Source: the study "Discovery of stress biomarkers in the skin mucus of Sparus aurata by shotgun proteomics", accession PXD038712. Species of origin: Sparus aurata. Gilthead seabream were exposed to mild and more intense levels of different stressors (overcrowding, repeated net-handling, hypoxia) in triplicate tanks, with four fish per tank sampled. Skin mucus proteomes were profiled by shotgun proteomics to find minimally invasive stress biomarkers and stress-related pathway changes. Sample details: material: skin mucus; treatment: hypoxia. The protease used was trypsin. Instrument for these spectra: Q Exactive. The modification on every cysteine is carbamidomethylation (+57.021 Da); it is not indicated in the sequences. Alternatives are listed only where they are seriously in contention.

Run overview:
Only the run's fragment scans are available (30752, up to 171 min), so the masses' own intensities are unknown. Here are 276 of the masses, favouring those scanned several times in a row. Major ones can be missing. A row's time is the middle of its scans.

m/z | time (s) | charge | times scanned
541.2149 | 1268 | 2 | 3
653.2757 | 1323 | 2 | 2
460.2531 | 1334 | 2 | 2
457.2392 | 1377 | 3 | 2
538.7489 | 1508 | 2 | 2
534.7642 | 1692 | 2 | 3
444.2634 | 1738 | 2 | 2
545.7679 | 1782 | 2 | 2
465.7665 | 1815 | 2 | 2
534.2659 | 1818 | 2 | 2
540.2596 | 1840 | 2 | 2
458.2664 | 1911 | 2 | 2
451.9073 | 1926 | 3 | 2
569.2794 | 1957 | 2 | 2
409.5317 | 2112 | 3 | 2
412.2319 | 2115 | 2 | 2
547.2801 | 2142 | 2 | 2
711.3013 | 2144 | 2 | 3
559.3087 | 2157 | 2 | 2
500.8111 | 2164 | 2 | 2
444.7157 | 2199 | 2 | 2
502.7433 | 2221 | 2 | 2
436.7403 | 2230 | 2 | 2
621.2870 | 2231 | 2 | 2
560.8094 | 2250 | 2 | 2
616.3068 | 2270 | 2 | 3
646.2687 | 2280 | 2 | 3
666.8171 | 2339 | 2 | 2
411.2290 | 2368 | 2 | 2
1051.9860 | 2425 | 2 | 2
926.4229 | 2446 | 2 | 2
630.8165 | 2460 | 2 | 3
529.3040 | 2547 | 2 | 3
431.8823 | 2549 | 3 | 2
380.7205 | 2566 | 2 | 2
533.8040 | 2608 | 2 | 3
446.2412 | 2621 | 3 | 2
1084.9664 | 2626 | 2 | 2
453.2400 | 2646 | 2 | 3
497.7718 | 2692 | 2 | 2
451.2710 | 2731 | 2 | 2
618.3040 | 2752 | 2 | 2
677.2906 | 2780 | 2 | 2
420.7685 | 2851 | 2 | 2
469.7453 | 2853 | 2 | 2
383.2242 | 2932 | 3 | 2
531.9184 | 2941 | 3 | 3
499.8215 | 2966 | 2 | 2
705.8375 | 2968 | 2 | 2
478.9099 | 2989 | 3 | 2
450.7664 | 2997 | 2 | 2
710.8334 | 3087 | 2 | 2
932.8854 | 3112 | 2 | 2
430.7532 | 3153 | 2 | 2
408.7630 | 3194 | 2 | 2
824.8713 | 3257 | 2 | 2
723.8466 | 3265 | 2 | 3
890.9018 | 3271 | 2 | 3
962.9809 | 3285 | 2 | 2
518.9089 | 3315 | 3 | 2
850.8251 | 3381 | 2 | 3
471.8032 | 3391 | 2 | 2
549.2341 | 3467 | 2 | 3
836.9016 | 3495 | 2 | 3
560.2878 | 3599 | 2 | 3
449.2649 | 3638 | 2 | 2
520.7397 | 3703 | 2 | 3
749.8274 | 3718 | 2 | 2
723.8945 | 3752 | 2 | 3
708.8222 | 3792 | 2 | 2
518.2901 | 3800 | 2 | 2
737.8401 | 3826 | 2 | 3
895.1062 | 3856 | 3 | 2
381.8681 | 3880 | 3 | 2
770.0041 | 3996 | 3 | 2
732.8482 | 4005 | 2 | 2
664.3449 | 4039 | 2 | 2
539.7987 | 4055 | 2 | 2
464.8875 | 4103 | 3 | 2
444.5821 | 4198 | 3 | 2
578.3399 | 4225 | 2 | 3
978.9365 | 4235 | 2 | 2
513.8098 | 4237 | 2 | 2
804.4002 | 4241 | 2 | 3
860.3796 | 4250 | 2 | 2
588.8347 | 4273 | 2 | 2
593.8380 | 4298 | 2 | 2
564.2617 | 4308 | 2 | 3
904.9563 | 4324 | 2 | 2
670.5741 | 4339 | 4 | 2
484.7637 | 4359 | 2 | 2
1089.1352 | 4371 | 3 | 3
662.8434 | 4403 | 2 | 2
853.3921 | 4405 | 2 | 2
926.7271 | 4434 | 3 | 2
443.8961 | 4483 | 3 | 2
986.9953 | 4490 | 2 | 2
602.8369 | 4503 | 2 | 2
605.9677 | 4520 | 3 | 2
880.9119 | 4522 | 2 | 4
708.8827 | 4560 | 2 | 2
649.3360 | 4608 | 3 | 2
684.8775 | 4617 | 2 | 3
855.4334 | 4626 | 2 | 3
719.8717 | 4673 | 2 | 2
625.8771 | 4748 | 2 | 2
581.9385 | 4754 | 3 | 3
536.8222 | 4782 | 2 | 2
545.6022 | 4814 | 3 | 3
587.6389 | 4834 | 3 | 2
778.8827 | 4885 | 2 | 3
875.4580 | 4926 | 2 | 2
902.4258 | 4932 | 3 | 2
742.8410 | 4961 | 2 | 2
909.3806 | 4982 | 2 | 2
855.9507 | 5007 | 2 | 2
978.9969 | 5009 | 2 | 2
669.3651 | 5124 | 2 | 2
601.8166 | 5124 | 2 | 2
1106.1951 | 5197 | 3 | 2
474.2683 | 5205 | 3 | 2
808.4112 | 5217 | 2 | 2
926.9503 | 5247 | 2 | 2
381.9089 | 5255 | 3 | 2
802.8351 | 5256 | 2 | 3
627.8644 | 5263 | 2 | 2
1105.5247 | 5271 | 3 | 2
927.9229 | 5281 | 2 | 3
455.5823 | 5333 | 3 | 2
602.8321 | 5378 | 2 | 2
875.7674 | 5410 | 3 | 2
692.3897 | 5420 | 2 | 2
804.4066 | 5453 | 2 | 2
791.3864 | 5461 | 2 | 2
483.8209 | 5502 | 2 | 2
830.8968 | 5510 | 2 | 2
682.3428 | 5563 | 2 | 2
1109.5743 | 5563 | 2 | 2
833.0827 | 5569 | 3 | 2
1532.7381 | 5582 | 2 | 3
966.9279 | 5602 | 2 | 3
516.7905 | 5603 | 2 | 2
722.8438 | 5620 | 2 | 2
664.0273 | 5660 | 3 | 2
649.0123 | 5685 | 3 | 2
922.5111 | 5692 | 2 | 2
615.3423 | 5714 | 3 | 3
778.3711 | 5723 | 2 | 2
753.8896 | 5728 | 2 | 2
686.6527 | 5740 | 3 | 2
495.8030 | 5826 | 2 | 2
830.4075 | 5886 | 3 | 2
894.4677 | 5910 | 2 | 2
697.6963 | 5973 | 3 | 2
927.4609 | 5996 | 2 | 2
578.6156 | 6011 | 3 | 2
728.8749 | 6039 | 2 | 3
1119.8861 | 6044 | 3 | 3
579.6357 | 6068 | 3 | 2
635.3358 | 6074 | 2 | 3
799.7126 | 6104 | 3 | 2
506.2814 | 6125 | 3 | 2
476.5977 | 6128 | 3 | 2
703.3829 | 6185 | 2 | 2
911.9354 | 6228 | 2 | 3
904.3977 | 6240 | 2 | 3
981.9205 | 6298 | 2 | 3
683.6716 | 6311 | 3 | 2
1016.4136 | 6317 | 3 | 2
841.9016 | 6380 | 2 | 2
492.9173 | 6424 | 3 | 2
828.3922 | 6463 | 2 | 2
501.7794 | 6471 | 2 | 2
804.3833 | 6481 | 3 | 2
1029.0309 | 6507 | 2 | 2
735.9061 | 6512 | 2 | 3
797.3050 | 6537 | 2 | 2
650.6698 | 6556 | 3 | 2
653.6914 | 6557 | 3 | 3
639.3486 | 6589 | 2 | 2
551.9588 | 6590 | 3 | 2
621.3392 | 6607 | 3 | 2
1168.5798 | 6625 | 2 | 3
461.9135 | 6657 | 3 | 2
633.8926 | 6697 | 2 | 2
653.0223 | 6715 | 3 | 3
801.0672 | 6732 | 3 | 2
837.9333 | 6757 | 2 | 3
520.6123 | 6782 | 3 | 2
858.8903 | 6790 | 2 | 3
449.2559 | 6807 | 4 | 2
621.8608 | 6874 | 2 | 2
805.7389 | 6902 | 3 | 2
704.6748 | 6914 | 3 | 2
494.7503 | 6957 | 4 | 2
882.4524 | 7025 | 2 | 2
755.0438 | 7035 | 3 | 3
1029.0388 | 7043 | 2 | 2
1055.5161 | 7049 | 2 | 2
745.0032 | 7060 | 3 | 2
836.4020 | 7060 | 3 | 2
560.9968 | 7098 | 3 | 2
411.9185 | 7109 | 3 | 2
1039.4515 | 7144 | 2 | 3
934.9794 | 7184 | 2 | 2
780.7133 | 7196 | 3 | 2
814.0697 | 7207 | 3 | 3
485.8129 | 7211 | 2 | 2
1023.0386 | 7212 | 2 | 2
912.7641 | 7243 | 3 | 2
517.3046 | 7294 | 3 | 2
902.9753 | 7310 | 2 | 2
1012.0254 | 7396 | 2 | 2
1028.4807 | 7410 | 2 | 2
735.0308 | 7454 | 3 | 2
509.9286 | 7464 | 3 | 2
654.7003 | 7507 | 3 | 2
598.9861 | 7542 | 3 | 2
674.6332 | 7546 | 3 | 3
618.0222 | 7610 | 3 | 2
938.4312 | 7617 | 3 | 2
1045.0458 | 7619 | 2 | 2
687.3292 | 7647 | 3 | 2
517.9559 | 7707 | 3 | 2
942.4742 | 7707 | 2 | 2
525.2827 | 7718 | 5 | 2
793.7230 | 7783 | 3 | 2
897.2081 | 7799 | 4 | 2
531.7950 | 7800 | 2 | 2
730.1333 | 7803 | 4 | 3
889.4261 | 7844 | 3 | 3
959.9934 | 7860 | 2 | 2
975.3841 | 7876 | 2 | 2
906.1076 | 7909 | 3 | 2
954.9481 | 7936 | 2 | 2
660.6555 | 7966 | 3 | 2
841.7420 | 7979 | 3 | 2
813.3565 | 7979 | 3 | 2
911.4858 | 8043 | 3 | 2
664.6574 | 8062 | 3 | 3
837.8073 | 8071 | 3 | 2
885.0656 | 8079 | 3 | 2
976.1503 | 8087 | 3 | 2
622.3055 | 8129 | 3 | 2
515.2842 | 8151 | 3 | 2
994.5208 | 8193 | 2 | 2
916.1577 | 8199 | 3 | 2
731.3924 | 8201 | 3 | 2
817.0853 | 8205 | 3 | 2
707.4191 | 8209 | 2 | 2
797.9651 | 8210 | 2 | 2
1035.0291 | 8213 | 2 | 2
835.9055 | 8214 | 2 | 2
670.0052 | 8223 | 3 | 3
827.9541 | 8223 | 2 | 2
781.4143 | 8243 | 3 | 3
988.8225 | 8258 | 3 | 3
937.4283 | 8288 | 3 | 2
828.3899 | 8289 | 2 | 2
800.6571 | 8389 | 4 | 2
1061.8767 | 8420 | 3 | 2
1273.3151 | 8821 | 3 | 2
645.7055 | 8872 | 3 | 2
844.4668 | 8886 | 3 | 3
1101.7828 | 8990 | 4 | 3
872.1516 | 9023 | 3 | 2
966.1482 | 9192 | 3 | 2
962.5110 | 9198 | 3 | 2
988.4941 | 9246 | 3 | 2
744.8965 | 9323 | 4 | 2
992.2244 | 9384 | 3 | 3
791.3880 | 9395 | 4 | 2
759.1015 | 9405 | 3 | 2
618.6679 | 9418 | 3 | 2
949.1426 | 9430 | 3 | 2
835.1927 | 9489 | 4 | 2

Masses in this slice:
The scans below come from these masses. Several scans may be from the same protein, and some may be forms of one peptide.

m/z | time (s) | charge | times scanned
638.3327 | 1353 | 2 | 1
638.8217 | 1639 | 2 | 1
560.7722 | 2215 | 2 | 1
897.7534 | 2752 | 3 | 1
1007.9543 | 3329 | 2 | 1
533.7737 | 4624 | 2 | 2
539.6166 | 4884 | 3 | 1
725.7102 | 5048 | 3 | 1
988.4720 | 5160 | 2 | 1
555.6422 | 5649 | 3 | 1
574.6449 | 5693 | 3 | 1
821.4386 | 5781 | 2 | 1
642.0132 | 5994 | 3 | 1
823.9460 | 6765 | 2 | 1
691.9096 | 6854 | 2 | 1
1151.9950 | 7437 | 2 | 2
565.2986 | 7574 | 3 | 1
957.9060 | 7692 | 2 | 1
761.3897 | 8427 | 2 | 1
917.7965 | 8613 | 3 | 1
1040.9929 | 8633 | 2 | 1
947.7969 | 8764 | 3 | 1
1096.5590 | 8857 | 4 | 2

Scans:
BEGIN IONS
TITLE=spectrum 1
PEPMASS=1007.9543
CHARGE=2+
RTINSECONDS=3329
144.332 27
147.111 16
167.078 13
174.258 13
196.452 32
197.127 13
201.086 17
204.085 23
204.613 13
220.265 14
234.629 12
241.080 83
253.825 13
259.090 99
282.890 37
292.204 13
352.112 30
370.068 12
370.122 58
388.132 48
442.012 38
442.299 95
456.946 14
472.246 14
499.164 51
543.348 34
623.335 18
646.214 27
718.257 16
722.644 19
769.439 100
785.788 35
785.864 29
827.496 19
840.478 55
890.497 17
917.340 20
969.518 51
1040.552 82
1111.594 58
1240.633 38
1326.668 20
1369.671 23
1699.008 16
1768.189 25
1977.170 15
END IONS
Suggested sequence: EEEEEEEAAEAPETPVVK
Conf.: high
Source protein: Nucleolar protein 58 (NOP58, A0A671Z2K8)
Peak annotations:
m/z 769.439: y7+
m/z 259.090: b2+
m/z 442.299: y4+
m/z 241.080: b2-H2O+
m/z 1040.552: y10+
m/z 370.122: b3-H2O+
m/z 1111.594: y11+
m/z 840.478: y8+
m/z 499.164: b4-H2O+
m/z 969.518: y9+
m/z 388.132: b3+
m/z 1240.633: y12+
m/z 543.348: y5+
m/z 646.214: b5+
m/z 1369.671: y13+
m/z 623.335: int PETPVV
m/z 201.086: int EA
m/z 147.111: y1+
m/z 197.127: int PV

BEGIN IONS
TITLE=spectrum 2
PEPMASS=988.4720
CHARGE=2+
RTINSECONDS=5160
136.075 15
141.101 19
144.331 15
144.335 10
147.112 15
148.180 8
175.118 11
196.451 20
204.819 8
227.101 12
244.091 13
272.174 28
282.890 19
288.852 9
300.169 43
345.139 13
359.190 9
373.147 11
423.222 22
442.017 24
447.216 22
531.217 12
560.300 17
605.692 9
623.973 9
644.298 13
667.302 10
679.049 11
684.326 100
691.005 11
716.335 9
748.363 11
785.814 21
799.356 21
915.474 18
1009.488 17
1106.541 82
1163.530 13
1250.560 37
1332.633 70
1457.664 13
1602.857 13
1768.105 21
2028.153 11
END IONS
Suggested sequence: IWTDQPEPPIDPNNPDK
Conf.: high
Source protein: Ring finger protein 31 (RNF31, A0A671YEL0)
Peak annotations:
m/z 684.326: y6+
m/z 1106.541: y10+
m/z 1332.633: y12+
m/z 300.169: b2+
m/z 272.174: a2+
m/z 423.222: int PPID
m/z 799.356: y7+
m/z 1009.488: y9+
m/z 147.112: y1+
m/z 644.298: b5+
m/z 345.139: int TDQ
m/z 244.091: int DQ
m/z 227.101: int PE
m/z 531.217: int WTDQ
m/z 667.302: y6-NH3+
m/z 359.190: y3+

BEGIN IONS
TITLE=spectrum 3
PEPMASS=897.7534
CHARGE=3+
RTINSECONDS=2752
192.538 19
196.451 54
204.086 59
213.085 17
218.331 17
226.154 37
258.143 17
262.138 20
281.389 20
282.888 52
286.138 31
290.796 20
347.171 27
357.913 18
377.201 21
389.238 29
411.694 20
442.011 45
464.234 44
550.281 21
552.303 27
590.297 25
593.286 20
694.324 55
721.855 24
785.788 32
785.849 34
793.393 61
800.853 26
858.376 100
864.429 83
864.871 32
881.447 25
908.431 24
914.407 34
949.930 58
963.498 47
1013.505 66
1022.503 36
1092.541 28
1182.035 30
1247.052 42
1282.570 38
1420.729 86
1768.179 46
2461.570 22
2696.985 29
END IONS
Suggested sequence: KAEAEAEEPKEEEEEVAVTESTEK
Conf.: fairly high
Source protein: Nucleolar protein 58 (NOP58, A0A671Z2K8)
Peak annotations:
m/z 858.376: b8+
m/z 864.429: y8+
m/z 793.393: y7+
m/z 949.930: b17++
m/z 694.324: y6+
m/z 963.498: y9+
m/z 464.234: y4+
m/z 914.407: b16++
m/z 864.871: b15++
m/z 1182.035: y21++
m/z 1092.541: y10+
m/z 908.431: y16-H2O++
m/z 377.201: y3+
m/z 258.143: y2-H2O+

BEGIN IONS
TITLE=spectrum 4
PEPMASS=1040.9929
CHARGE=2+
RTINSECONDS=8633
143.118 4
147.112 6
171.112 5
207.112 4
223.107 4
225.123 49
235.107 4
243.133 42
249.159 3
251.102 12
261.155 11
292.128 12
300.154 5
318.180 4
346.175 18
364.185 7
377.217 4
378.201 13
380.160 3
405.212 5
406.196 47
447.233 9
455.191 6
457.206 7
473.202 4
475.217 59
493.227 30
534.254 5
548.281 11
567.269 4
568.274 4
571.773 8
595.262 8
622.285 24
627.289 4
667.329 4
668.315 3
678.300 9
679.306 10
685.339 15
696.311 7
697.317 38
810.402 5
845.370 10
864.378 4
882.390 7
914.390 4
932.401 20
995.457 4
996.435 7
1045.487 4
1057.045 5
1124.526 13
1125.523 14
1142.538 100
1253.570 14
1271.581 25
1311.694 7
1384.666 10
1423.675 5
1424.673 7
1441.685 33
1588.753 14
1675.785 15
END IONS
Suggested sequence: [Acetyl]-SLYSFGLEPLSCHTWNK
Conf.: high
Source protein: Actin-related protein 2/3 complex subunit (zgc:86896, A0A671UDP1)
Peak annotations:
m/z 1142.538: y9+
m/z 475.217: b4-H2O+
m/z 225.123: b2-H2O+
m/z 406.196: b3+
m/z 243.133: b2+
m/z 697.317: b6+
m/z 1441.685: y12+
m/z 493.227: b4+
m/z 1271.581: y10+
m/z 622.285: b5-H2O+
m/z 932.401: y7+
m/z 346.175: int LYS-H2O
m/z 1675.785: y14+
m/z 685.339: y5+
m/z 1125.523: y9-H2O+ isotope
m/z 1588.753: y13+
m/z 1253.570: y10-H2O+
m/z 1124.526: y9-H2O+
m/z 378.201: a3+
m/z 251.102: int YS
m/z 292.128: int SFG
m/z 261.155: y2+
m/z 548.281: y4+
m/z 679.306: b6-H2O+
m/z 1384.666: y11+
m/z 845.370: y6+
m/z 447.233: y3+
m/z 571.773: y9++
m/z 595.262: int PLSCH
m/z 696.311: int PLSCHT
m/z 1424.673: y12-H2O+ isotope
m/z 364.185: int LYS
m/z 147.112: y1+
m/z 455.191: int YSFG
m/z 171.112: int GL
m/z 300.154: int GLE
m/z 1423.675: y12-H2O+
m/z 810.402: b7+
m/z 405.212: int SFGL
m/z 1045.487: y8+
m/z 235.107: int SF
m/z 207.112: int SF-CO
m/z 143.118: int GL-CO
m/z 318.180: int FGL
m/z 223.107: int YS-CO
m/z 667.329: y5-H2O+
m/z 627.289: y10-H2O++
m/z 914.390: y7-H2O+
m/z 668.315: y5-NH3+

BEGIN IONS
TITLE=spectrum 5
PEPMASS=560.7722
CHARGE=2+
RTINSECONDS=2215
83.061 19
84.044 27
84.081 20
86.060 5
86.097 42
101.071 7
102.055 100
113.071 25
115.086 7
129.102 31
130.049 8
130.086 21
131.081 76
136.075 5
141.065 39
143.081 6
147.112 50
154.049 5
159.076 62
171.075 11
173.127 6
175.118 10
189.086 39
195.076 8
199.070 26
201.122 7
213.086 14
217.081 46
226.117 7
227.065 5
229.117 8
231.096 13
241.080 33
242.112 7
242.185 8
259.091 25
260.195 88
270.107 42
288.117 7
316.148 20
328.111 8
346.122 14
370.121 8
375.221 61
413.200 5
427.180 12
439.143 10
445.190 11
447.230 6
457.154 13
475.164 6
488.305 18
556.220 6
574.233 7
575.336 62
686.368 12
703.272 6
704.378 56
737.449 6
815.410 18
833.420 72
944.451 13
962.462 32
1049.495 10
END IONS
Suggested sequence: ASEEESIDLK
Conf.: high
Source protein: Actin-related protein 2/3 complex subunit (zgc:86896, A0A671UDP1)
Peak annotations:
m/z 102.055: Imm-E
m/z 260.195: y2+
m/z 131.081: a2+
m/z 833.420: y7+
m/z 575.336: y5+
m/z 159.076: b2+
m/z 375.221: y3+
m/z 704.378: y6+
m/z 147.112: y1+
m/z 217.081: int SE
m/z 86.097: Imm-L/I
m/z 270.107: b3-H2O+
m/z 141.065: b2-H2O+
m/z 189.086: int SE-CO
m/z 241.080: int EE-H2O
m/z 962.462: y8+
m/z 129.102: y1-H2O+
m/z 84.044: Imm-E-H2O
m/z 199.070: int SE-H2O
m/z 259.091: int EE
m/z 130.086: y1-NH3+
m/z 84.081: Imm-K-NH3
m/z 316.148: int SID
m/z 815.410: y7-H2O+
m/z 488.305: y4+
m/z 346.122: int SEE
m/z 944.451: y8-H2O+
m/z 231.096: int EE-CO
m/z 686.368: y6-H2O+
m/z 445.190: int ESID
m/z 1049.495: y9+
m/z 328.111: int SEE-H2O
m/z 229.117: int ID
m/z 242.185: y2-H2O+
m/z 201.122: int SI
m/z 288.117: b3+
m/z 475.164: int SEEE
m/z 173.127: int SI-CO

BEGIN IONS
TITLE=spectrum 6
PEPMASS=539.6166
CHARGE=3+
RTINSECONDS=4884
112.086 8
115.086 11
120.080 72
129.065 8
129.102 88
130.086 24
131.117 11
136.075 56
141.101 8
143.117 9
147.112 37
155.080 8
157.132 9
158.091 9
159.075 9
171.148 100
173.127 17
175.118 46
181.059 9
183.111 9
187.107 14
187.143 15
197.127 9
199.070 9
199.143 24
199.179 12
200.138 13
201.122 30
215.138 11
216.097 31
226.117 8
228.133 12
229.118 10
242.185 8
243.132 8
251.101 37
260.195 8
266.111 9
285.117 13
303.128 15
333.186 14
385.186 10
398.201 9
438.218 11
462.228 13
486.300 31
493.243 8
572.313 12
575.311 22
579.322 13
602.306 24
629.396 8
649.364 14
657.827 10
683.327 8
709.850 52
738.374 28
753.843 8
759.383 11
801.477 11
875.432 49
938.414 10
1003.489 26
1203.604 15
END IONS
Suggested sequence: VVSQSLQHYLESAR
Conf.: high
Source protein: Ubiquitin conjugation factor E4 B (UBE4B, A0A671V0X1)
Peak annotations:
m/z 171.148: a2+
m/z 136.075: Imm-Y
m/z 709.850: y12++
m/z 875.432: y7+
m/z 175.118: y1+
m/z 216.097: int SQ
m/z 201.122: int SL
m/z 738.374: y6+
m/z 1003.489: y8+
m/z 199.143: b2+
m/z 602.306: y10++
m/z 575.311: y5+
m/z 173.127: int SL-CO
m/z 303.128: int SQS
m/z 1203.604: y10+
m/z 187.107: int VS
m/z 333.186: y3+
m/z 285.117: int SQS-H2O
m/z 462.228: y4+
m/z 215.138: int LE-CO
m/z 438.218: y7++
m/z 759.383: y13++
m/z 657.827: y11-NH3++
m/z 158.091: y1-NH3+
m/z 159.075: int SA
m/z 183.111: int SL-H2O
m/z 112.086: Imm-R-NH3
m/z 243.132: int LE
m/z 493.243: y8-H2O++

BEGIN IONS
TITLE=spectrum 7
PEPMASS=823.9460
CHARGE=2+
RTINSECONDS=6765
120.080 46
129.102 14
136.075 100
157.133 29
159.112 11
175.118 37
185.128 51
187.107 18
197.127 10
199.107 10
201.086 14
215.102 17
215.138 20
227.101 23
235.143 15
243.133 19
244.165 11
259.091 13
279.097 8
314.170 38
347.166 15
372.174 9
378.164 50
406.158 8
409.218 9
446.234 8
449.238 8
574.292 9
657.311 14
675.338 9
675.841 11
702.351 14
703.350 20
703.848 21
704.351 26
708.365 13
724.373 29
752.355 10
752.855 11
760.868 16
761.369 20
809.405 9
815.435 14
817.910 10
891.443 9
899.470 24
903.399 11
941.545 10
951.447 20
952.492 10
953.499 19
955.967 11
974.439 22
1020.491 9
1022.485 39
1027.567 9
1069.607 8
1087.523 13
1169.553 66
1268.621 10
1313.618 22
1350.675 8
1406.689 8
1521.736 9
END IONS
Suggested sequence: LTDFTQAQVLQGLGR
Conf.: medium
Source protein: NBAS subunit of NRZ tethering complex (NBAS, A0A671WDC9), if the peptide is right
Peak annotations:
m/z 120.080: Imm-F
m/z 175.118: y1+
m/z 215.138: b2+
m/z 815.435: prec-NH3++
m/z 708.365: y13-NH3++
m/z 941.545: y9+
m/z 197.127: b2-H2O+
m/z 1069.607: y10+

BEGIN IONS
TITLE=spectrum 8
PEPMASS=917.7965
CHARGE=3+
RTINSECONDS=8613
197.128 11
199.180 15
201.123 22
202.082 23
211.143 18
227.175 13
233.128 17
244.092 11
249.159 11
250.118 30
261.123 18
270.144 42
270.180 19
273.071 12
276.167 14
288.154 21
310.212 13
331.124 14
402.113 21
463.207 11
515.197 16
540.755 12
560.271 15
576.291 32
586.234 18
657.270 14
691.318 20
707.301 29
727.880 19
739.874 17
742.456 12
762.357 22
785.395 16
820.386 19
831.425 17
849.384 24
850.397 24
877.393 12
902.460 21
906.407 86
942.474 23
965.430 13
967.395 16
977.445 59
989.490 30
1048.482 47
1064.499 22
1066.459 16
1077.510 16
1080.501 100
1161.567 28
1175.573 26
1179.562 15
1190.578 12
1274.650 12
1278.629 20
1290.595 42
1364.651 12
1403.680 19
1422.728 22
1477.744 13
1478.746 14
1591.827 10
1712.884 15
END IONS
Suggested sequence: STVLSLDWHPNNILLAAGSADLQCR
Conf.: high
Source protein: Actin-related protein 2/3 complex subunit (zgc:86896, A0A671UDP1)
Peak annotations:
m/z 906.407: y8+
m/z 977.445: y9+
m/z 1048.482: y10+
m/z 270.144: b3-H2O+
m/z 576.291: y4+
m/z 1161.567: y11+
m/z 849.384: y7+
m/z 762.357: y6+
m/z 902.460: b8+
m/z 288.154: b3+
m/z 691.318: y5+
m/z 1712.884: y16+
m/z 1478.746: b13+ isotope
m/z 331.124: int GSAD
m/z 1477.744: b13+
m/z 1274.650: y12+
m/z 1364.651: b12+
m/z 463.207: y3+

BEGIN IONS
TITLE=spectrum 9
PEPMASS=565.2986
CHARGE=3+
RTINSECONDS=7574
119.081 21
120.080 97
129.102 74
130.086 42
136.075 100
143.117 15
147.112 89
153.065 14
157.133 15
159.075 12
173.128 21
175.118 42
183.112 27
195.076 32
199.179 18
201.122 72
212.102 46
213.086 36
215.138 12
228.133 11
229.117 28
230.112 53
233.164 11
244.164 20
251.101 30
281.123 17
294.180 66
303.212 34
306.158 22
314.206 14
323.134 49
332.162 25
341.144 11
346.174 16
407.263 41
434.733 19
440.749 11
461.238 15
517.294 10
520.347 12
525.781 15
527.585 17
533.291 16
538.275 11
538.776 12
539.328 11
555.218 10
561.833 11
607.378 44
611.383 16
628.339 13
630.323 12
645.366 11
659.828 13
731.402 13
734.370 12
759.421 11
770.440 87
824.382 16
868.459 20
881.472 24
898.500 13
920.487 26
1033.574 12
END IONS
Suggested sequence: GGLSAM[Oxidation]QLFQNLDKR
Conf.: fairly high
Source protein: Actin-related protein 2/3 complex subunit (zgc:86896, A0A671UDP1)
Peak annotations:
m/z 120.080: Imm-F
m/z 175.118: y1+
m/z 303.212: y2+
m/z 920.487: y7+
m/z 628.339: y5-NH3+
m/z 1033.574: y8+
m/z 228.133: b3+
m/z 645.366: y5+
m/z 517.294: y8++

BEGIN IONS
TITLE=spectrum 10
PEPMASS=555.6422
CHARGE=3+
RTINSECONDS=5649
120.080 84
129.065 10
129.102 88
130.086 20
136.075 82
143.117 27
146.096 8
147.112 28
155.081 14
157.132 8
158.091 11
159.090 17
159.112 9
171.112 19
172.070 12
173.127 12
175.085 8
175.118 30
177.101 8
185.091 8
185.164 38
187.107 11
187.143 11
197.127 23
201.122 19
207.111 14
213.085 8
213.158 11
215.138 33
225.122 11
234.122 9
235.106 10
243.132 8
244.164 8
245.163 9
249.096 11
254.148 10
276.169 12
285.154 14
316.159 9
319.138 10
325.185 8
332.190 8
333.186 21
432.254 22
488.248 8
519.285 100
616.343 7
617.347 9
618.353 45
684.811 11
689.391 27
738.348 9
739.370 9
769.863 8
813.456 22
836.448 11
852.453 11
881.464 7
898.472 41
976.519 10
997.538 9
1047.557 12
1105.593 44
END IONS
Suggested sequence: IGNFKPGVYAVSVTGR
Conf.: high
Source protein: Transcription elongation factor SPT4 (SUPT4H1, A0A671TPV1)
Peak annotations:
m/z 519.285: y5+
m/z 120.080: Imm-F
m/z 136.075: Imm-Y
m/z 618.353: y6+
m/z 1105.593: y11+
m/z 175.118: y1+
m/z 143.117: a2+
m/z 689.391: y7+
m/z 813.456: b8+
m/z 432.254: y4+
m/z 333.186: y3+
m/z 201.122: int VT
m/z 171.112: b2+
m/z 155.081: int PG
m/z 207.111: int YA-CO
m/z 285.154: b3+
m/z 1047.557: b10+
m/z 172.070: int GN
m/z 173.127: int VT-CO
m/z 276.169: int FK
m/z 187.107: int VS
m/z 158.091: y1-NH3+
m/z 852.453: y8+
m/z 254.148: int PGV
m/z 319.138: int GNF
m/z 976.519: b9+
m/z 235.106: int YA
m/z 617.347: y12++
m/z 316.159: y3-NH3+
m/z 159.112: int VS-CO
m/z 488.248: int PGVYA

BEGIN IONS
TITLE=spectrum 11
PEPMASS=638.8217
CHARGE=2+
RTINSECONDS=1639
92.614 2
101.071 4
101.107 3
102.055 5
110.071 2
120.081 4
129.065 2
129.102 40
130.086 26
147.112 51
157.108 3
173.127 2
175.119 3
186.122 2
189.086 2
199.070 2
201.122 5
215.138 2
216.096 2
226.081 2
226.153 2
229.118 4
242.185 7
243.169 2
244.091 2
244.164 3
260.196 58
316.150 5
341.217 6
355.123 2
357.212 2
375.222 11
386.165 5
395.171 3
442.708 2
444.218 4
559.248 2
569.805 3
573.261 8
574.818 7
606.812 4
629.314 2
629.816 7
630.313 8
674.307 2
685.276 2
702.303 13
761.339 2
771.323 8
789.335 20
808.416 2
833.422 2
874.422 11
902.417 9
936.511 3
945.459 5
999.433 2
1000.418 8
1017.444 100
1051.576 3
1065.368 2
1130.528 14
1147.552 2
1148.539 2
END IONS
Against scan 5, the neutral mass is about 156.10 Da heavier. The peaks in common include scan 5's y1+, y2+, y3+ and y7+. Moved by the same mass: scan 5's b3+ to 444.218 (b4+ here).
Suggested sequence: RASEEESIDLK
Conf.: high
Source protein: Actin-related protein 2/3 complex subunit (zgc:86896, A0A671UDP1)
Peak annotations:
m/z 1017.444: b9+
m/z 260.196: y2+
m/z 147.112: y1+
m/z 129.102: y1-H2O+
m/z 130.086: y1-NH3+
m/z 789.335: b7+
m/z 1130.528: b10+
m/z 702.303: b6+
m/z 375.222: y3+
m/z 874.422: a8+
m/z 902.417: b8+
m/z 630.313: prec-NH3++
m/z 573.261: b5+
m/z 1000.418: b9-NH3+
m/z 771.323: b7-H2O+
m/z 242.185: y2-H2O+
m/z 629.816: prec-H2O++
m/z 201.122: int SI
m/z 102.055: Imm-E
m/z 386.165: b7-H2O++
m/z 316.150: int SID
m/z 444.218: b4+
m/z 229.118: int ID
m/z 395.171: b7++
m/z 101.107: Imm-K
m/z 357.212: y3-H2O+
m/z 674.307: a6+
m/z 761.339: a7+
m/z 999.433: b9-H2O+
m/z 442.708: b8-H2O++
m/z 173.127: int SI-CO
m/z 833.422: y7+
m/z 685.276: b6-NH3+
m/z 243.169: y2-NH3+

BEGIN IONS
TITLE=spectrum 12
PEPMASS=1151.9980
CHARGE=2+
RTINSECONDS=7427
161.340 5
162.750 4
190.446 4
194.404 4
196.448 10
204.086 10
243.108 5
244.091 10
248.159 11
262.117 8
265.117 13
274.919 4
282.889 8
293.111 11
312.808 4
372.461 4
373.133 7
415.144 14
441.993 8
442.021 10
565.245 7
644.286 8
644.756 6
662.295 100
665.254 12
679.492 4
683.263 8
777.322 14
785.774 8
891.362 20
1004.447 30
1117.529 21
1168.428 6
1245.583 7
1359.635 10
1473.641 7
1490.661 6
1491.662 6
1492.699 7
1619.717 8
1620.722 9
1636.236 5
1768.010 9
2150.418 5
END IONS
Suggested sequence: EYFNEEMNQILNDPSDDTK picked at isotope +1
Conf.: fairly high
Source protein: Epiplakin 1 (EPPK1, A0A671YTV5)
Peak annotations:
m/z 662.295: y6+
m/z 1004.447: y9+
m/z 1117.529: y10+
m/z 891.362: y8+
m/z 777.322: y7+
m/z 415.144: int DPSD
m/z 265.117: a2+
m/z 665.254: b5-H2O+
m/z 248.159: y2+
m/z 293.111: b2+
m/z 1359.635: y12+
m/z 244.091: int NE
m/z 1620.722: y14+ isotope
m/z 262.117: int FN
m/z 683.263: b5+
m/z 644.286: y6-H2O+
m/z 1619.717: y14+
m/z 1245.583: y11+
m/z 1473.641: y13-NH3+
m/z 373.133: int NEE
m/z 565.245: y5+
m/z 1168.428: b9-NH3+
m/z 1491.662: y13+ isotope
m/z 1490.661: y13+
m/z 243.108: int NQ

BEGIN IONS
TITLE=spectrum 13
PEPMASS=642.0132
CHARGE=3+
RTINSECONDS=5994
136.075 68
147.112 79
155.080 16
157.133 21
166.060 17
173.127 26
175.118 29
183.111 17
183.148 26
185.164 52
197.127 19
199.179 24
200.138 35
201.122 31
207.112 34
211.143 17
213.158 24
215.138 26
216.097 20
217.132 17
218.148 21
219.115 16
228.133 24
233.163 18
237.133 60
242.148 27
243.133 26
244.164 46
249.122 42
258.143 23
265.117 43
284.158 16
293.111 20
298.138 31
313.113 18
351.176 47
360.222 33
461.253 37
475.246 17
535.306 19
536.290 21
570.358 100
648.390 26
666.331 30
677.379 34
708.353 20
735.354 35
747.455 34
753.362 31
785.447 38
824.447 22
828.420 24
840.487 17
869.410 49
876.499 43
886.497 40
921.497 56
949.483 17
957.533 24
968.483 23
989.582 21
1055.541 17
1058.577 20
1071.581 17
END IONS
Suggested sequence: VHNPFASLTATSQPIAAAK
Conf.: high
Source protein: Ubiquitin conjugation factor E4 B (UBE4B, A0A671V0X1)
Peak annotations:
m/z 570.358: y6+
m/z 147.112: y1+
m/z 237.133: b2+
m/z 351.176: b3+
m/z 886.497: y9+
m/z 785.447: y8+
m/z 200.138: y2-H2O+
m/z 735.354: b7-H2O+
m/z 360.222: y4+
m/z 753.362: b7+
m/z 201.122: y2-NH3+
m/z 666.331: b6+
m/z 957.533: y10+
m/z 218.148: y2+
m/z 1058.577: y11+
m/z 475.246: b9-H2O++
m/z 949.483: b9-H2O+

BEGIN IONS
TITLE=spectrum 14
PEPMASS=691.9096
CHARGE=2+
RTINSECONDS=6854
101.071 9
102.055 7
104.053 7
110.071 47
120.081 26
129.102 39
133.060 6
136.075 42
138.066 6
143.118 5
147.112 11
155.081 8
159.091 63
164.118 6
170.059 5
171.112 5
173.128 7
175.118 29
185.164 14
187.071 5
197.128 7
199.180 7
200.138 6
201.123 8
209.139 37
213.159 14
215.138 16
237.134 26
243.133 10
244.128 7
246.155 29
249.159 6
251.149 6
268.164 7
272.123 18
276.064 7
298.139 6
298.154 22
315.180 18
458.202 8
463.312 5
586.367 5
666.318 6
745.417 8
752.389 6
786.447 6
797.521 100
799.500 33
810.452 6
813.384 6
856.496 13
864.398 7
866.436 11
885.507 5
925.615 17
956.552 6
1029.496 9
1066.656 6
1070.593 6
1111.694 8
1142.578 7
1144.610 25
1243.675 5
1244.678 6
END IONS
Suggested sequence: DGVWKPTLVLVR
Conf.: fairly high
Source protein: Actin-related protein 2/3 complex subunit (zgc:86896, A0A671UDP1)
Peak annotations:
m/z 797.521: y7+
m/z 159.091: Imm-W
m/z 175.118: y1+
m/z 272.123: b3+
m/z 925.615: y8+
m/z 458.202: b4+
m/z 1111.694: y9+
m/z 244.128: a3+
m/z 666.318: b6-NH3+
m/z 463.312: y8++

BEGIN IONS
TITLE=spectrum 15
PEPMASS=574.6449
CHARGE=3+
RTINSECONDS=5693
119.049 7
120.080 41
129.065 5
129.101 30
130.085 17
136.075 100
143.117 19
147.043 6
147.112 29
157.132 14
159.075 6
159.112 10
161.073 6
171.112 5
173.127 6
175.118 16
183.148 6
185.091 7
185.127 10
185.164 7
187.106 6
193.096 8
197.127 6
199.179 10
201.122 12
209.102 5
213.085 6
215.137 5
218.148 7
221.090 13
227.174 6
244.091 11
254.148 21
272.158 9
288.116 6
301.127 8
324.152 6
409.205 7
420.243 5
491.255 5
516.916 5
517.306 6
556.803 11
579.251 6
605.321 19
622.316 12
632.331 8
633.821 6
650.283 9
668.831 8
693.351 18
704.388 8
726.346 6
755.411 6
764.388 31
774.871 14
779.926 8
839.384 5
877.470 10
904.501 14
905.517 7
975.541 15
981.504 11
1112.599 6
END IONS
Suggested sequence: YGLIYHASLVGQTTAK
Conf.: high
Source protein: Nucleolar protein 58 (NOP58, A0A671Z2K8)
Peak annotations:
m/z 136.075: Imm-Y
m/z 129.101: y1-H2O+
m/z 147.112: y1+
m/z 254.148: int ASL-H2O
m/z 605.321: y6+
m/z 693.351: b13-H2O++
m/z 130.085: y1-NH3+
m/z 975.541: y10+
m/z 904.501: y9+
m/z 221.090: b2+
m/z 201.122: y2-NH3+
m/z 556.803: y11++
m/z 272.158: int ASL
m/z 779.926: y15++
m/z 704.388: y7+
m/z 193.096: a2+
m/z 218.148: y2+
m/z 1112.599: y11+
m/z 420.243: y4+

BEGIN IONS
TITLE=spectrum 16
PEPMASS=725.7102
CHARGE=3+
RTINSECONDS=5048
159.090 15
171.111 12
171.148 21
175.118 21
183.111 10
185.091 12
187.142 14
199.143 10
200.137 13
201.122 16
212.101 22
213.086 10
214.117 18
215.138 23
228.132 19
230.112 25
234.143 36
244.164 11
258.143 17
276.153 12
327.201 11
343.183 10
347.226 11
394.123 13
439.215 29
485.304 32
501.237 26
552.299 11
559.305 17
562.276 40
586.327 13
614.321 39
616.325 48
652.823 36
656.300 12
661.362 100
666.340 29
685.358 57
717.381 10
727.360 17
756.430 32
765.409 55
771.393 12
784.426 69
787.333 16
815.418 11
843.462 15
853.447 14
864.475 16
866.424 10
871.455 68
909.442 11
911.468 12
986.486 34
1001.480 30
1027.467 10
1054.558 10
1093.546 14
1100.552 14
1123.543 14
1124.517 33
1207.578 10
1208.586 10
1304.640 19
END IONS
Suggested sequence: DRTQIAVSPNN[Deamidated]NVVNIYEK
Conf.: low
Alternatives: DRTQIAVSPNNN[Deamidated]VVNIYEK (low); DRTQIAVSPN[Deamidated]NNVVNIYEK (very low)
Source protein: Actin-related protein 2/3 complex subunit (zgc:86896, A0A671UDP1)
Peak annotations, taking the likeliest candidate:
m/z 784.426: b7+
m/z 871.455: b8+
m/z 685.358: b6+
m/z 765.409: y6+
m/z 614.321: b5+
m/z 652.823: y11++
m/z 756.430: a7+
m/z 666.340: y5+
m/z 439.215: y3+
m/z 501.237: b4+
m/z 1304.640: y11+
m/z 258.143: y2-H2O+
m/z 864.475: y7+
m/z 843.462: a8+
m/z 853.447: b8-H2O+
m/z 1093.546: y9+
m/z 586.327: a5+
m/z 276.153: y2+
m/z 327.201: int VNI
m/z 552.299: y4+
m/z 1208.586: y10+ isotope
m/z 343.183: b6++
m/z 1207.578: y10+

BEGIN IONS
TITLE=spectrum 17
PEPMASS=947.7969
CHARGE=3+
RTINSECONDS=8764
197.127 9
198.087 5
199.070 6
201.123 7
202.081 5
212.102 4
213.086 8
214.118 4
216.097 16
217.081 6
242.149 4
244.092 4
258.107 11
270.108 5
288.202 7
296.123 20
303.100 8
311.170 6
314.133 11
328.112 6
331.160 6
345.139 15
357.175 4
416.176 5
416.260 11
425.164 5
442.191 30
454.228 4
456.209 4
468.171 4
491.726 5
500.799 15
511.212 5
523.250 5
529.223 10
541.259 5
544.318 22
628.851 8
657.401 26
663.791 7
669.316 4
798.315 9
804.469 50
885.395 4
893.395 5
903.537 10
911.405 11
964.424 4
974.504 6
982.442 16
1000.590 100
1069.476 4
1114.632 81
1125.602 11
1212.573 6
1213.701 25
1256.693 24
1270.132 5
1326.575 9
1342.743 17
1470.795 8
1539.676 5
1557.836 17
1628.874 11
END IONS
Suggested sequence: [Acetyl]-MEPSEQSGPDLASQEVNPVFLQQLR
Conf.: high
Source protein: peptidyl-tRNA hydrolase (si:dkey-19e4.5, A0A671TJ75)
Peak annotations:
m/z 1000.590: y8+
m/z 1114.632: y9+
m/z 804.469: y6+
m/z 442.191: int PSEQ
m/z 657.401: y5+
m/z 1213.701: y10+
m/z 544.318: y4+
m/z 296.123: int EPS-H2O
m/z 1342.743: y11+
m/z 1557.836: y13+
m/z 216.097: int QS
m/z 345.139: int SEQ
m/z 500.799: y8++
m/z 314.133: int EPS
m/z 416.260: y3+
m/z 258.107: int EQ
m/z 1628.874: y14+
m/z 529.223: int PSEQS
m/z 903.537: y7+
m/z 197.127: int PV
m/z 213.086: int PD
m/z 1470.795: y12+
m/z 303.100: b2+
m/z 288.202: y2+
m/z 199.070: int SE-H2O
m/z 311.170: int VNP
m/z 217.081: int SE
m/z 270.108: int GPD
m/z 416.176: int ASQE
m/z 198.087: int QS-H2O
m/z 1270.132: y23++
m/z 212.102: int NP
m/z 357.175: int QEV
m/z 214.118: int VN
m/z 242.149: int LQ

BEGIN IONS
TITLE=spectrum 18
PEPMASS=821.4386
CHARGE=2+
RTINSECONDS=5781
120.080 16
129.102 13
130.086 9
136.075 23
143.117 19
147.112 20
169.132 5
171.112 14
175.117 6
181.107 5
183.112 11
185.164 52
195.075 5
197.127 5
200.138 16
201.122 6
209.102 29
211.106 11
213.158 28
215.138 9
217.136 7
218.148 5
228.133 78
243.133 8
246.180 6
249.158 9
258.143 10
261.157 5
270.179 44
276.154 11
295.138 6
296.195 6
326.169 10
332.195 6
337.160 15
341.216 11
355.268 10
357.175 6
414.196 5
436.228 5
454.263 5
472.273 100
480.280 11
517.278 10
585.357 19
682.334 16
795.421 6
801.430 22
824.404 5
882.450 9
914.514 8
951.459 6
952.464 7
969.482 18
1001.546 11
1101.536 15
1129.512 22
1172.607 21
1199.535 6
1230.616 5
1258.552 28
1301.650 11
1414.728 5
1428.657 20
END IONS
Suggested sequence: INLEGNSITDIPVEK
Conf.: high
Source protein: Leucine rich repeat containing 20 (LRRC20, A0A671XYZ0)
Peak annotations:
m/z 472.273: y4+
m/z 228.133: b2+
m/z 801.430: y7+
m/z 1172.607: y11+
m/z 147.112: y1+
m/z 585.357: y5+
m/z 200.138: a2+
m/z 129.102: y1-H2O+
m/z 211.106: b2-NH3+
m/z 276.154: y2+
m/z 341.216: b3+
m/z 1301.650: y12+
m/z 1001.546: y9+
m/z 326.169: int DIP
m/z 258.143: y2-H2O+
m/z 130.086: y1-NH3+
m/z 914.514: y8+
m/z 357.175: int NLE
m/z 414.196: int NLEG
m/z 454.263: y4-H2O+
m/z 824.404: b8-NH3+
m/z 1414.728: y13+
Probable co-eluting peptide: VIGIECSSISDYAVK [z=2] - b2+ 213.158, y2+ 246.180, b3+ 270.179, y4+ 480.280, y6+ 682.334, y7+ 795.421, y8+ 882.450, y9+ 969.482, y10+ 1129.512, y11+ 1258.552, y13+ 1428.657

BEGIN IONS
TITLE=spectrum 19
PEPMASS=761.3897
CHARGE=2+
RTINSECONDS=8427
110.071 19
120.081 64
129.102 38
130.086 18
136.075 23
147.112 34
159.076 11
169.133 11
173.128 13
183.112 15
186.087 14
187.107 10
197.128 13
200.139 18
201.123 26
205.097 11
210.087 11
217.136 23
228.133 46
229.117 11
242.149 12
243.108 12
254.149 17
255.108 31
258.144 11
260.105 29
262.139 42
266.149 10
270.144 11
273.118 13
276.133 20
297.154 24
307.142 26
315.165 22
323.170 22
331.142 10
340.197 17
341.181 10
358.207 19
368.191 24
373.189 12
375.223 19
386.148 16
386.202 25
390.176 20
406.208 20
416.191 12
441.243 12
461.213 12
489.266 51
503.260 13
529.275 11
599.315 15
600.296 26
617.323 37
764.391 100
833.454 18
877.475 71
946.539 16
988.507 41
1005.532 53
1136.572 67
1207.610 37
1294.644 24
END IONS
Suggested sequence: GGLSAMQLFQNLDK
Conf.: high
Source protein: Actin-related protein 2/3 complex subunit (zgc:86896, A0A671UDP1)
Peak annotations:
m/z 764.391: y6+
m/z 877.475: y7+
m/z 1136.572: y9+
m/z 120.081: Imm-F
m/z 1005.532: y8+
m/z 489.266: y4+
m/z 228.133: b3+
m/z 262.139: y2+
m/z 988.507: y8-NH3+
m/z 129.102: y1-H2O+
m/z 1207.610: y10+
m/z 617.323: y5+
m/z 147.112: y1+
m/z 260.105: int MQ
m/z 201.123: int LS
m/z 600.296: y5-NH3+
m/z 386.202: b5+
m/z 368.191: b5-H2O+
m/z 297.154: b4-H2O+
m/z 1294.644: y11+
m/z 315.165: b4+
m/z 276.133: int FQ
m/z 390.176: int FQN
m/z 358.207: a5+
m/z 375.223: y3+
m/z 200.139: a3+
m/z 130.086: y1-NH3+
m/z 183.112: int LS-H2O
m/z 599.315: y5-H2O+
m/z 503.260: int LFQN
m/z 173.128: int LS-CO
m/z 243.108: int QN
m/z 242.149: int QL
m/z 373.189: int MQL
m/z 159.076: int SA
m/z 229.117: int LD
m/z 258.144: int GLS
m/z 331.142: int AMQ

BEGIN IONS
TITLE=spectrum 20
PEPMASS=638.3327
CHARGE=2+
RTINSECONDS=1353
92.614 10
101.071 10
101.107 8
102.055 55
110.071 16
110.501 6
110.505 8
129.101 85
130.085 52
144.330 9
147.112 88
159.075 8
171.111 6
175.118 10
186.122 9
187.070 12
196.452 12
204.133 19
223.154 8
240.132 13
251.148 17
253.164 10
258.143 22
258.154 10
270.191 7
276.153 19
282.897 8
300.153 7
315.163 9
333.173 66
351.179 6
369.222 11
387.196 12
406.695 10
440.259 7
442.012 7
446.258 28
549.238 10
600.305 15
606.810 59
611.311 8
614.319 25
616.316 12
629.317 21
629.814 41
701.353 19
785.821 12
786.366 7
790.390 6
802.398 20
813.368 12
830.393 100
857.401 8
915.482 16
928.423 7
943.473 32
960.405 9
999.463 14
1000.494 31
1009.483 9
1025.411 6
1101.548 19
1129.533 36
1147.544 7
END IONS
Suggested sequence: RTEVNTEIGEK
Conf.: high
Source protein: E3 ubiquitin-protein ligase TRIM39-like (LOC115589113, A0A671VTT3)
Peak annotations:
m/z 830.393: b7+
m/z 147.112: y1+
m/z 129.101: y1-H2O+
m/z 333.173: y3+
m/z 102.055: Imm-E
m/z 130.085: y1-NH3+
m/z 629.814: prec-NH3++
m/z 1129.533: b10+
m/z 943.473: b8+
m/z 1000.494: b9+
m/z 446.258: y4+
m/z 258.143: y2-H2O+
m/z 629.317: prec-H2O++
m/z 802.398: a7+
m/z 276.153: y2+
m/z 701.353: b6+
m/z 1101.548: a10+
m/z 915.482: a8+
m/z 600.305: b5+
m/z 813.368: b7-NH3+
m/z 187.070: int GE
m/z 387.196: b3+
m/z 258.154: b2+
m/z 406.695: b7-H2O++
m/z 315.163: y3-H2O+
m/z 101.107: Imm-K
m/z 159.075: int GE-CO
m/z 300.153: int EIG
m/z 790.390: y7+
m/z 171.111: int IG
m/z 351.179: b6++

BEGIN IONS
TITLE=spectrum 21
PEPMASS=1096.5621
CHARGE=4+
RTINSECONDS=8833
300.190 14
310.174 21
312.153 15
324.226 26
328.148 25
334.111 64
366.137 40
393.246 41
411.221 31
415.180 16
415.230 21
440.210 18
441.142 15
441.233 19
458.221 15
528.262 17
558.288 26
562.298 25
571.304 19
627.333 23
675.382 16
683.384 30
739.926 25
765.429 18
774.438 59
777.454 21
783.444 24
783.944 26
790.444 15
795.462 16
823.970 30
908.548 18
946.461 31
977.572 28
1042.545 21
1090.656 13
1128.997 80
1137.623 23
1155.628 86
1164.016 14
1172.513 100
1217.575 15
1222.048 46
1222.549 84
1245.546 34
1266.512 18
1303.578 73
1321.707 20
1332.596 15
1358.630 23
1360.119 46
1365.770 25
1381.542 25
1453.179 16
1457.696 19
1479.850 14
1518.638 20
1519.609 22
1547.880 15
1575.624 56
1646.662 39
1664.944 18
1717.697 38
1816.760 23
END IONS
Suggested sequence: EVTQLTVDRLPLLSVLYVSPTEIVAAGHDCCPYQFTYK
Conf.: fairly high
Source protein: Actin-related protein 2/3 complex subunit (zgc:86896, A0A671UDP1)
Peak annotations:
m/z 1172.513: y20++
m/z 1155.628: b10+
m/z 1222.549: y21++ isotope
m/z 1128.997: y19++
m/z 1303.578: y22++
m/z 774.438: b14-H2O++
m/z 1575.624: y12+
m/z 1222.048: y21++
m/z 1360.119: y23++
m/z 1646.662: y13+
m/z 1717.697: y14+
m/z 946.461: y7+
m/z 411.221: y3+
m/z 683.384: b12++
m/z 823.970: b15-H2O++
m/z 783.944: b14++ isotope
m/z 558.288: y4+
m/z 324.226: int LPL
m/z 739.926: b13++
m/z 1381.542: y10+
m/z 1365.770: b12+
m/z 328.148: int PTE
m/z 783.444: b14++
m/z 1137.623: b10-H2O+
m/z 1816.760: y15+
m/z 310.174: y2+
m/z 1042.545: b9+
m/z 571.304: b5+
m/z 441.233: int PTEI
m/z 440.210: b4-H2O+
m/z 1664.944: b15+
m/z 1266.512: y9+
m/z 415.180: int SPTE
m/z 1453.179: y25++
m/z 1547.880: b14-H2O+
m/z 312.153: b3-H2O+
m/z 458.221: b4+
m/z 300.190: int LSV

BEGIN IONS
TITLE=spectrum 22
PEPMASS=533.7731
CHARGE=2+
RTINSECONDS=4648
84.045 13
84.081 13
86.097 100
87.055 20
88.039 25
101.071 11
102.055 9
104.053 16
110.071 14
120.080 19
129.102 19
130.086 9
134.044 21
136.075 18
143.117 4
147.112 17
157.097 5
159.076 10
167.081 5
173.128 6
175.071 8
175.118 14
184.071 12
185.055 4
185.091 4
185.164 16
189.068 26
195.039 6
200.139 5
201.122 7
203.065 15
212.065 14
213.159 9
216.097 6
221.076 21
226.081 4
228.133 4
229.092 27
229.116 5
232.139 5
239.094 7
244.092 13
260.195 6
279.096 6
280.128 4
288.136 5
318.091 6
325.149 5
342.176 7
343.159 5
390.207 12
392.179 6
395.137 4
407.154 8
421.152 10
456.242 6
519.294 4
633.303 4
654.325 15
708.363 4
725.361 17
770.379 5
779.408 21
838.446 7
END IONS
Suggested sequence: NNLASCFLK
Conf.: high
Source protein: Kinesin light chain (klc1b, A0A671W9M0)
Peak annotations:
m/z 86.097: Imm-L/I
m/z 229.092: b2+
m/z 87.055: a1+
m/z 120.080: Imm-F
m/z 129.102: y1-H2O+
m/z 725.361: y6+
m/z 147.112: y1+
m/z 654.325: y5+
m/z 212.065: b2-NH3+
m/z 84.081: Imm-K-NH3
m/z 130.086: y1-NH3+
m/z 838.446: y7+
m/z 342.176: b3+
m/z 260.195: y2+
m/z 325.149: b3-NH3+
m/z 395.137: int SCF

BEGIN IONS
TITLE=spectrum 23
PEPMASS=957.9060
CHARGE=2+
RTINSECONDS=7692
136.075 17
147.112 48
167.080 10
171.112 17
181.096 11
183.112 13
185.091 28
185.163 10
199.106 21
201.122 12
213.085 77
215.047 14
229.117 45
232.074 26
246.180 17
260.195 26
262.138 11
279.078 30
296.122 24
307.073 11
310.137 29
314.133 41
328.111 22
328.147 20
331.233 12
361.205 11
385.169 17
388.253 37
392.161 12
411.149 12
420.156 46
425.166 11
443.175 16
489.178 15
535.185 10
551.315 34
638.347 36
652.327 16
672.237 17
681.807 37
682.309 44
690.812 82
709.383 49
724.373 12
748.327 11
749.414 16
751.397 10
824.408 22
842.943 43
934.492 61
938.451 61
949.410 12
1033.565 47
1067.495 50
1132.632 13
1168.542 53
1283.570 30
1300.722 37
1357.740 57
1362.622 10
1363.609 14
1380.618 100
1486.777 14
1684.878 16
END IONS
Suggested sequence: no confident match

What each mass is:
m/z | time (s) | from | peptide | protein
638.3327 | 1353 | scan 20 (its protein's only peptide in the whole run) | RTEVNTEIGEK | E3 ubiquitin-protein ligase TRIM39-like (A0A671VTT3) (rests on one peptide)
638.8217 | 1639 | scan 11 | RASEEESIDLK | Actin-related protein 2/3 complex subunit (A0A671UDP1)
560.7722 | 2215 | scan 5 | ASEEESIDLK | Actin-related protein 2/3 complex subunit (A0A671UDP1)
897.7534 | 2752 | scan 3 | KAEAEAEEPKEEEEEVAVTESTEK | NOP58
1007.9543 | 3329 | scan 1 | EEEEEEEAAEAPETPVVK | NOP58
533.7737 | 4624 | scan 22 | NNLASCFLK | klc1b
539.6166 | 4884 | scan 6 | VVSQSLQHYLESAR | UBE4B
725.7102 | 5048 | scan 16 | DRTQIAVSPNN[Deamidated]NVVNIYEK (site uncertain) | Actin-related protein 2/3 complex subunit (A0A671UDP1)
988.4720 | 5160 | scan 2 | IWTDQPEPPIDPNNPDK | RNF31
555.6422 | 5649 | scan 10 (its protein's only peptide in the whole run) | IGNFKPGVYAVSVTGR | SUPT4H1 (rests on one peptide)
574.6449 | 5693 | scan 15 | YGLIYHASLVGQTTAK | NOP58
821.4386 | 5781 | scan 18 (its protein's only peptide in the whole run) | INLEGNSITDIPVEK | LRRC20 (rests on one peptide)
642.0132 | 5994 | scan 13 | VHNPFASLTATSQPIAAAK | UBE4B
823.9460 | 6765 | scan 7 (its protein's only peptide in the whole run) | LTDFTQAQVLQGLGR (uncertain) | NBAS, if the peptide is right (rests on one peptide)
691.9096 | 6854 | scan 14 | DGVWKPTLVLVR | Actin-related protein 2/3 complex subunit (A0A671UDP1)
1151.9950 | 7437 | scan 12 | EYFNEEMNQILNDPSDDTK picked at isotope +1 | EPPK1
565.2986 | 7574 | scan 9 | GGLSAM[Oxidation]QLFQNLDKR | Actin-related protein 2/3 complex subunit (A0A671UDP1)
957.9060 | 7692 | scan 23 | unlabelled | -
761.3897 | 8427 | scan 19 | GGLSAMQLFQNLDK | Actin-related protein 2/3 complex subunit (A0A671UDP1)
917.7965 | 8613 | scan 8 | STVLSLDWHPNNILLAAGSADLQCR | Actin-related protein 2/3 complex subunit (A0A671UDP1)
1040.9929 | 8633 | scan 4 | [Acetyl]-SLYSFGLEPLSCHTWNK | Actin-related protein 2/3 complex subunit (A0A671UDP1)
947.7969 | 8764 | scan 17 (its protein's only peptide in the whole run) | [Acetyl]-MEPSEQSGPDLASQEVNPVFLQQLR | si:dkey-19e4.5 (rests on one peptide)
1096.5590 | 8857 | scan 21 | EVTQLTVDRLPLLSVLYVSPTEIVAAGHDCCPYQFTYK | Actin-related protein 2/3 complex subunit (A0A671UDP1)

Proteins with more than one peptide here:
- Scans 1, 3 and 15: 3 peptides of Nucleolar protein 58 (NOP58, A0A671Z2K8). These scans cover residues 339-354, 451-468 and 500-523 of its 539 residues.
- Scans 4, 5, 8, 9, 11, 14, 16, 19 and 21: 9 peptides of Actin-related protein 2/3 complex subunit (zgc:86896, A0A671UDP1). These scans cover residues 2-37, 83-94, 143-167, 236-273 and 293-317 of its 358 residues.
- Scans 6 and 13: 2 peptides of Ubiquitin conjugation factor E4 B (UBE4B, A0A671V0X1). These scans cover residues 229-247 and 701-714 of its 1380 residues.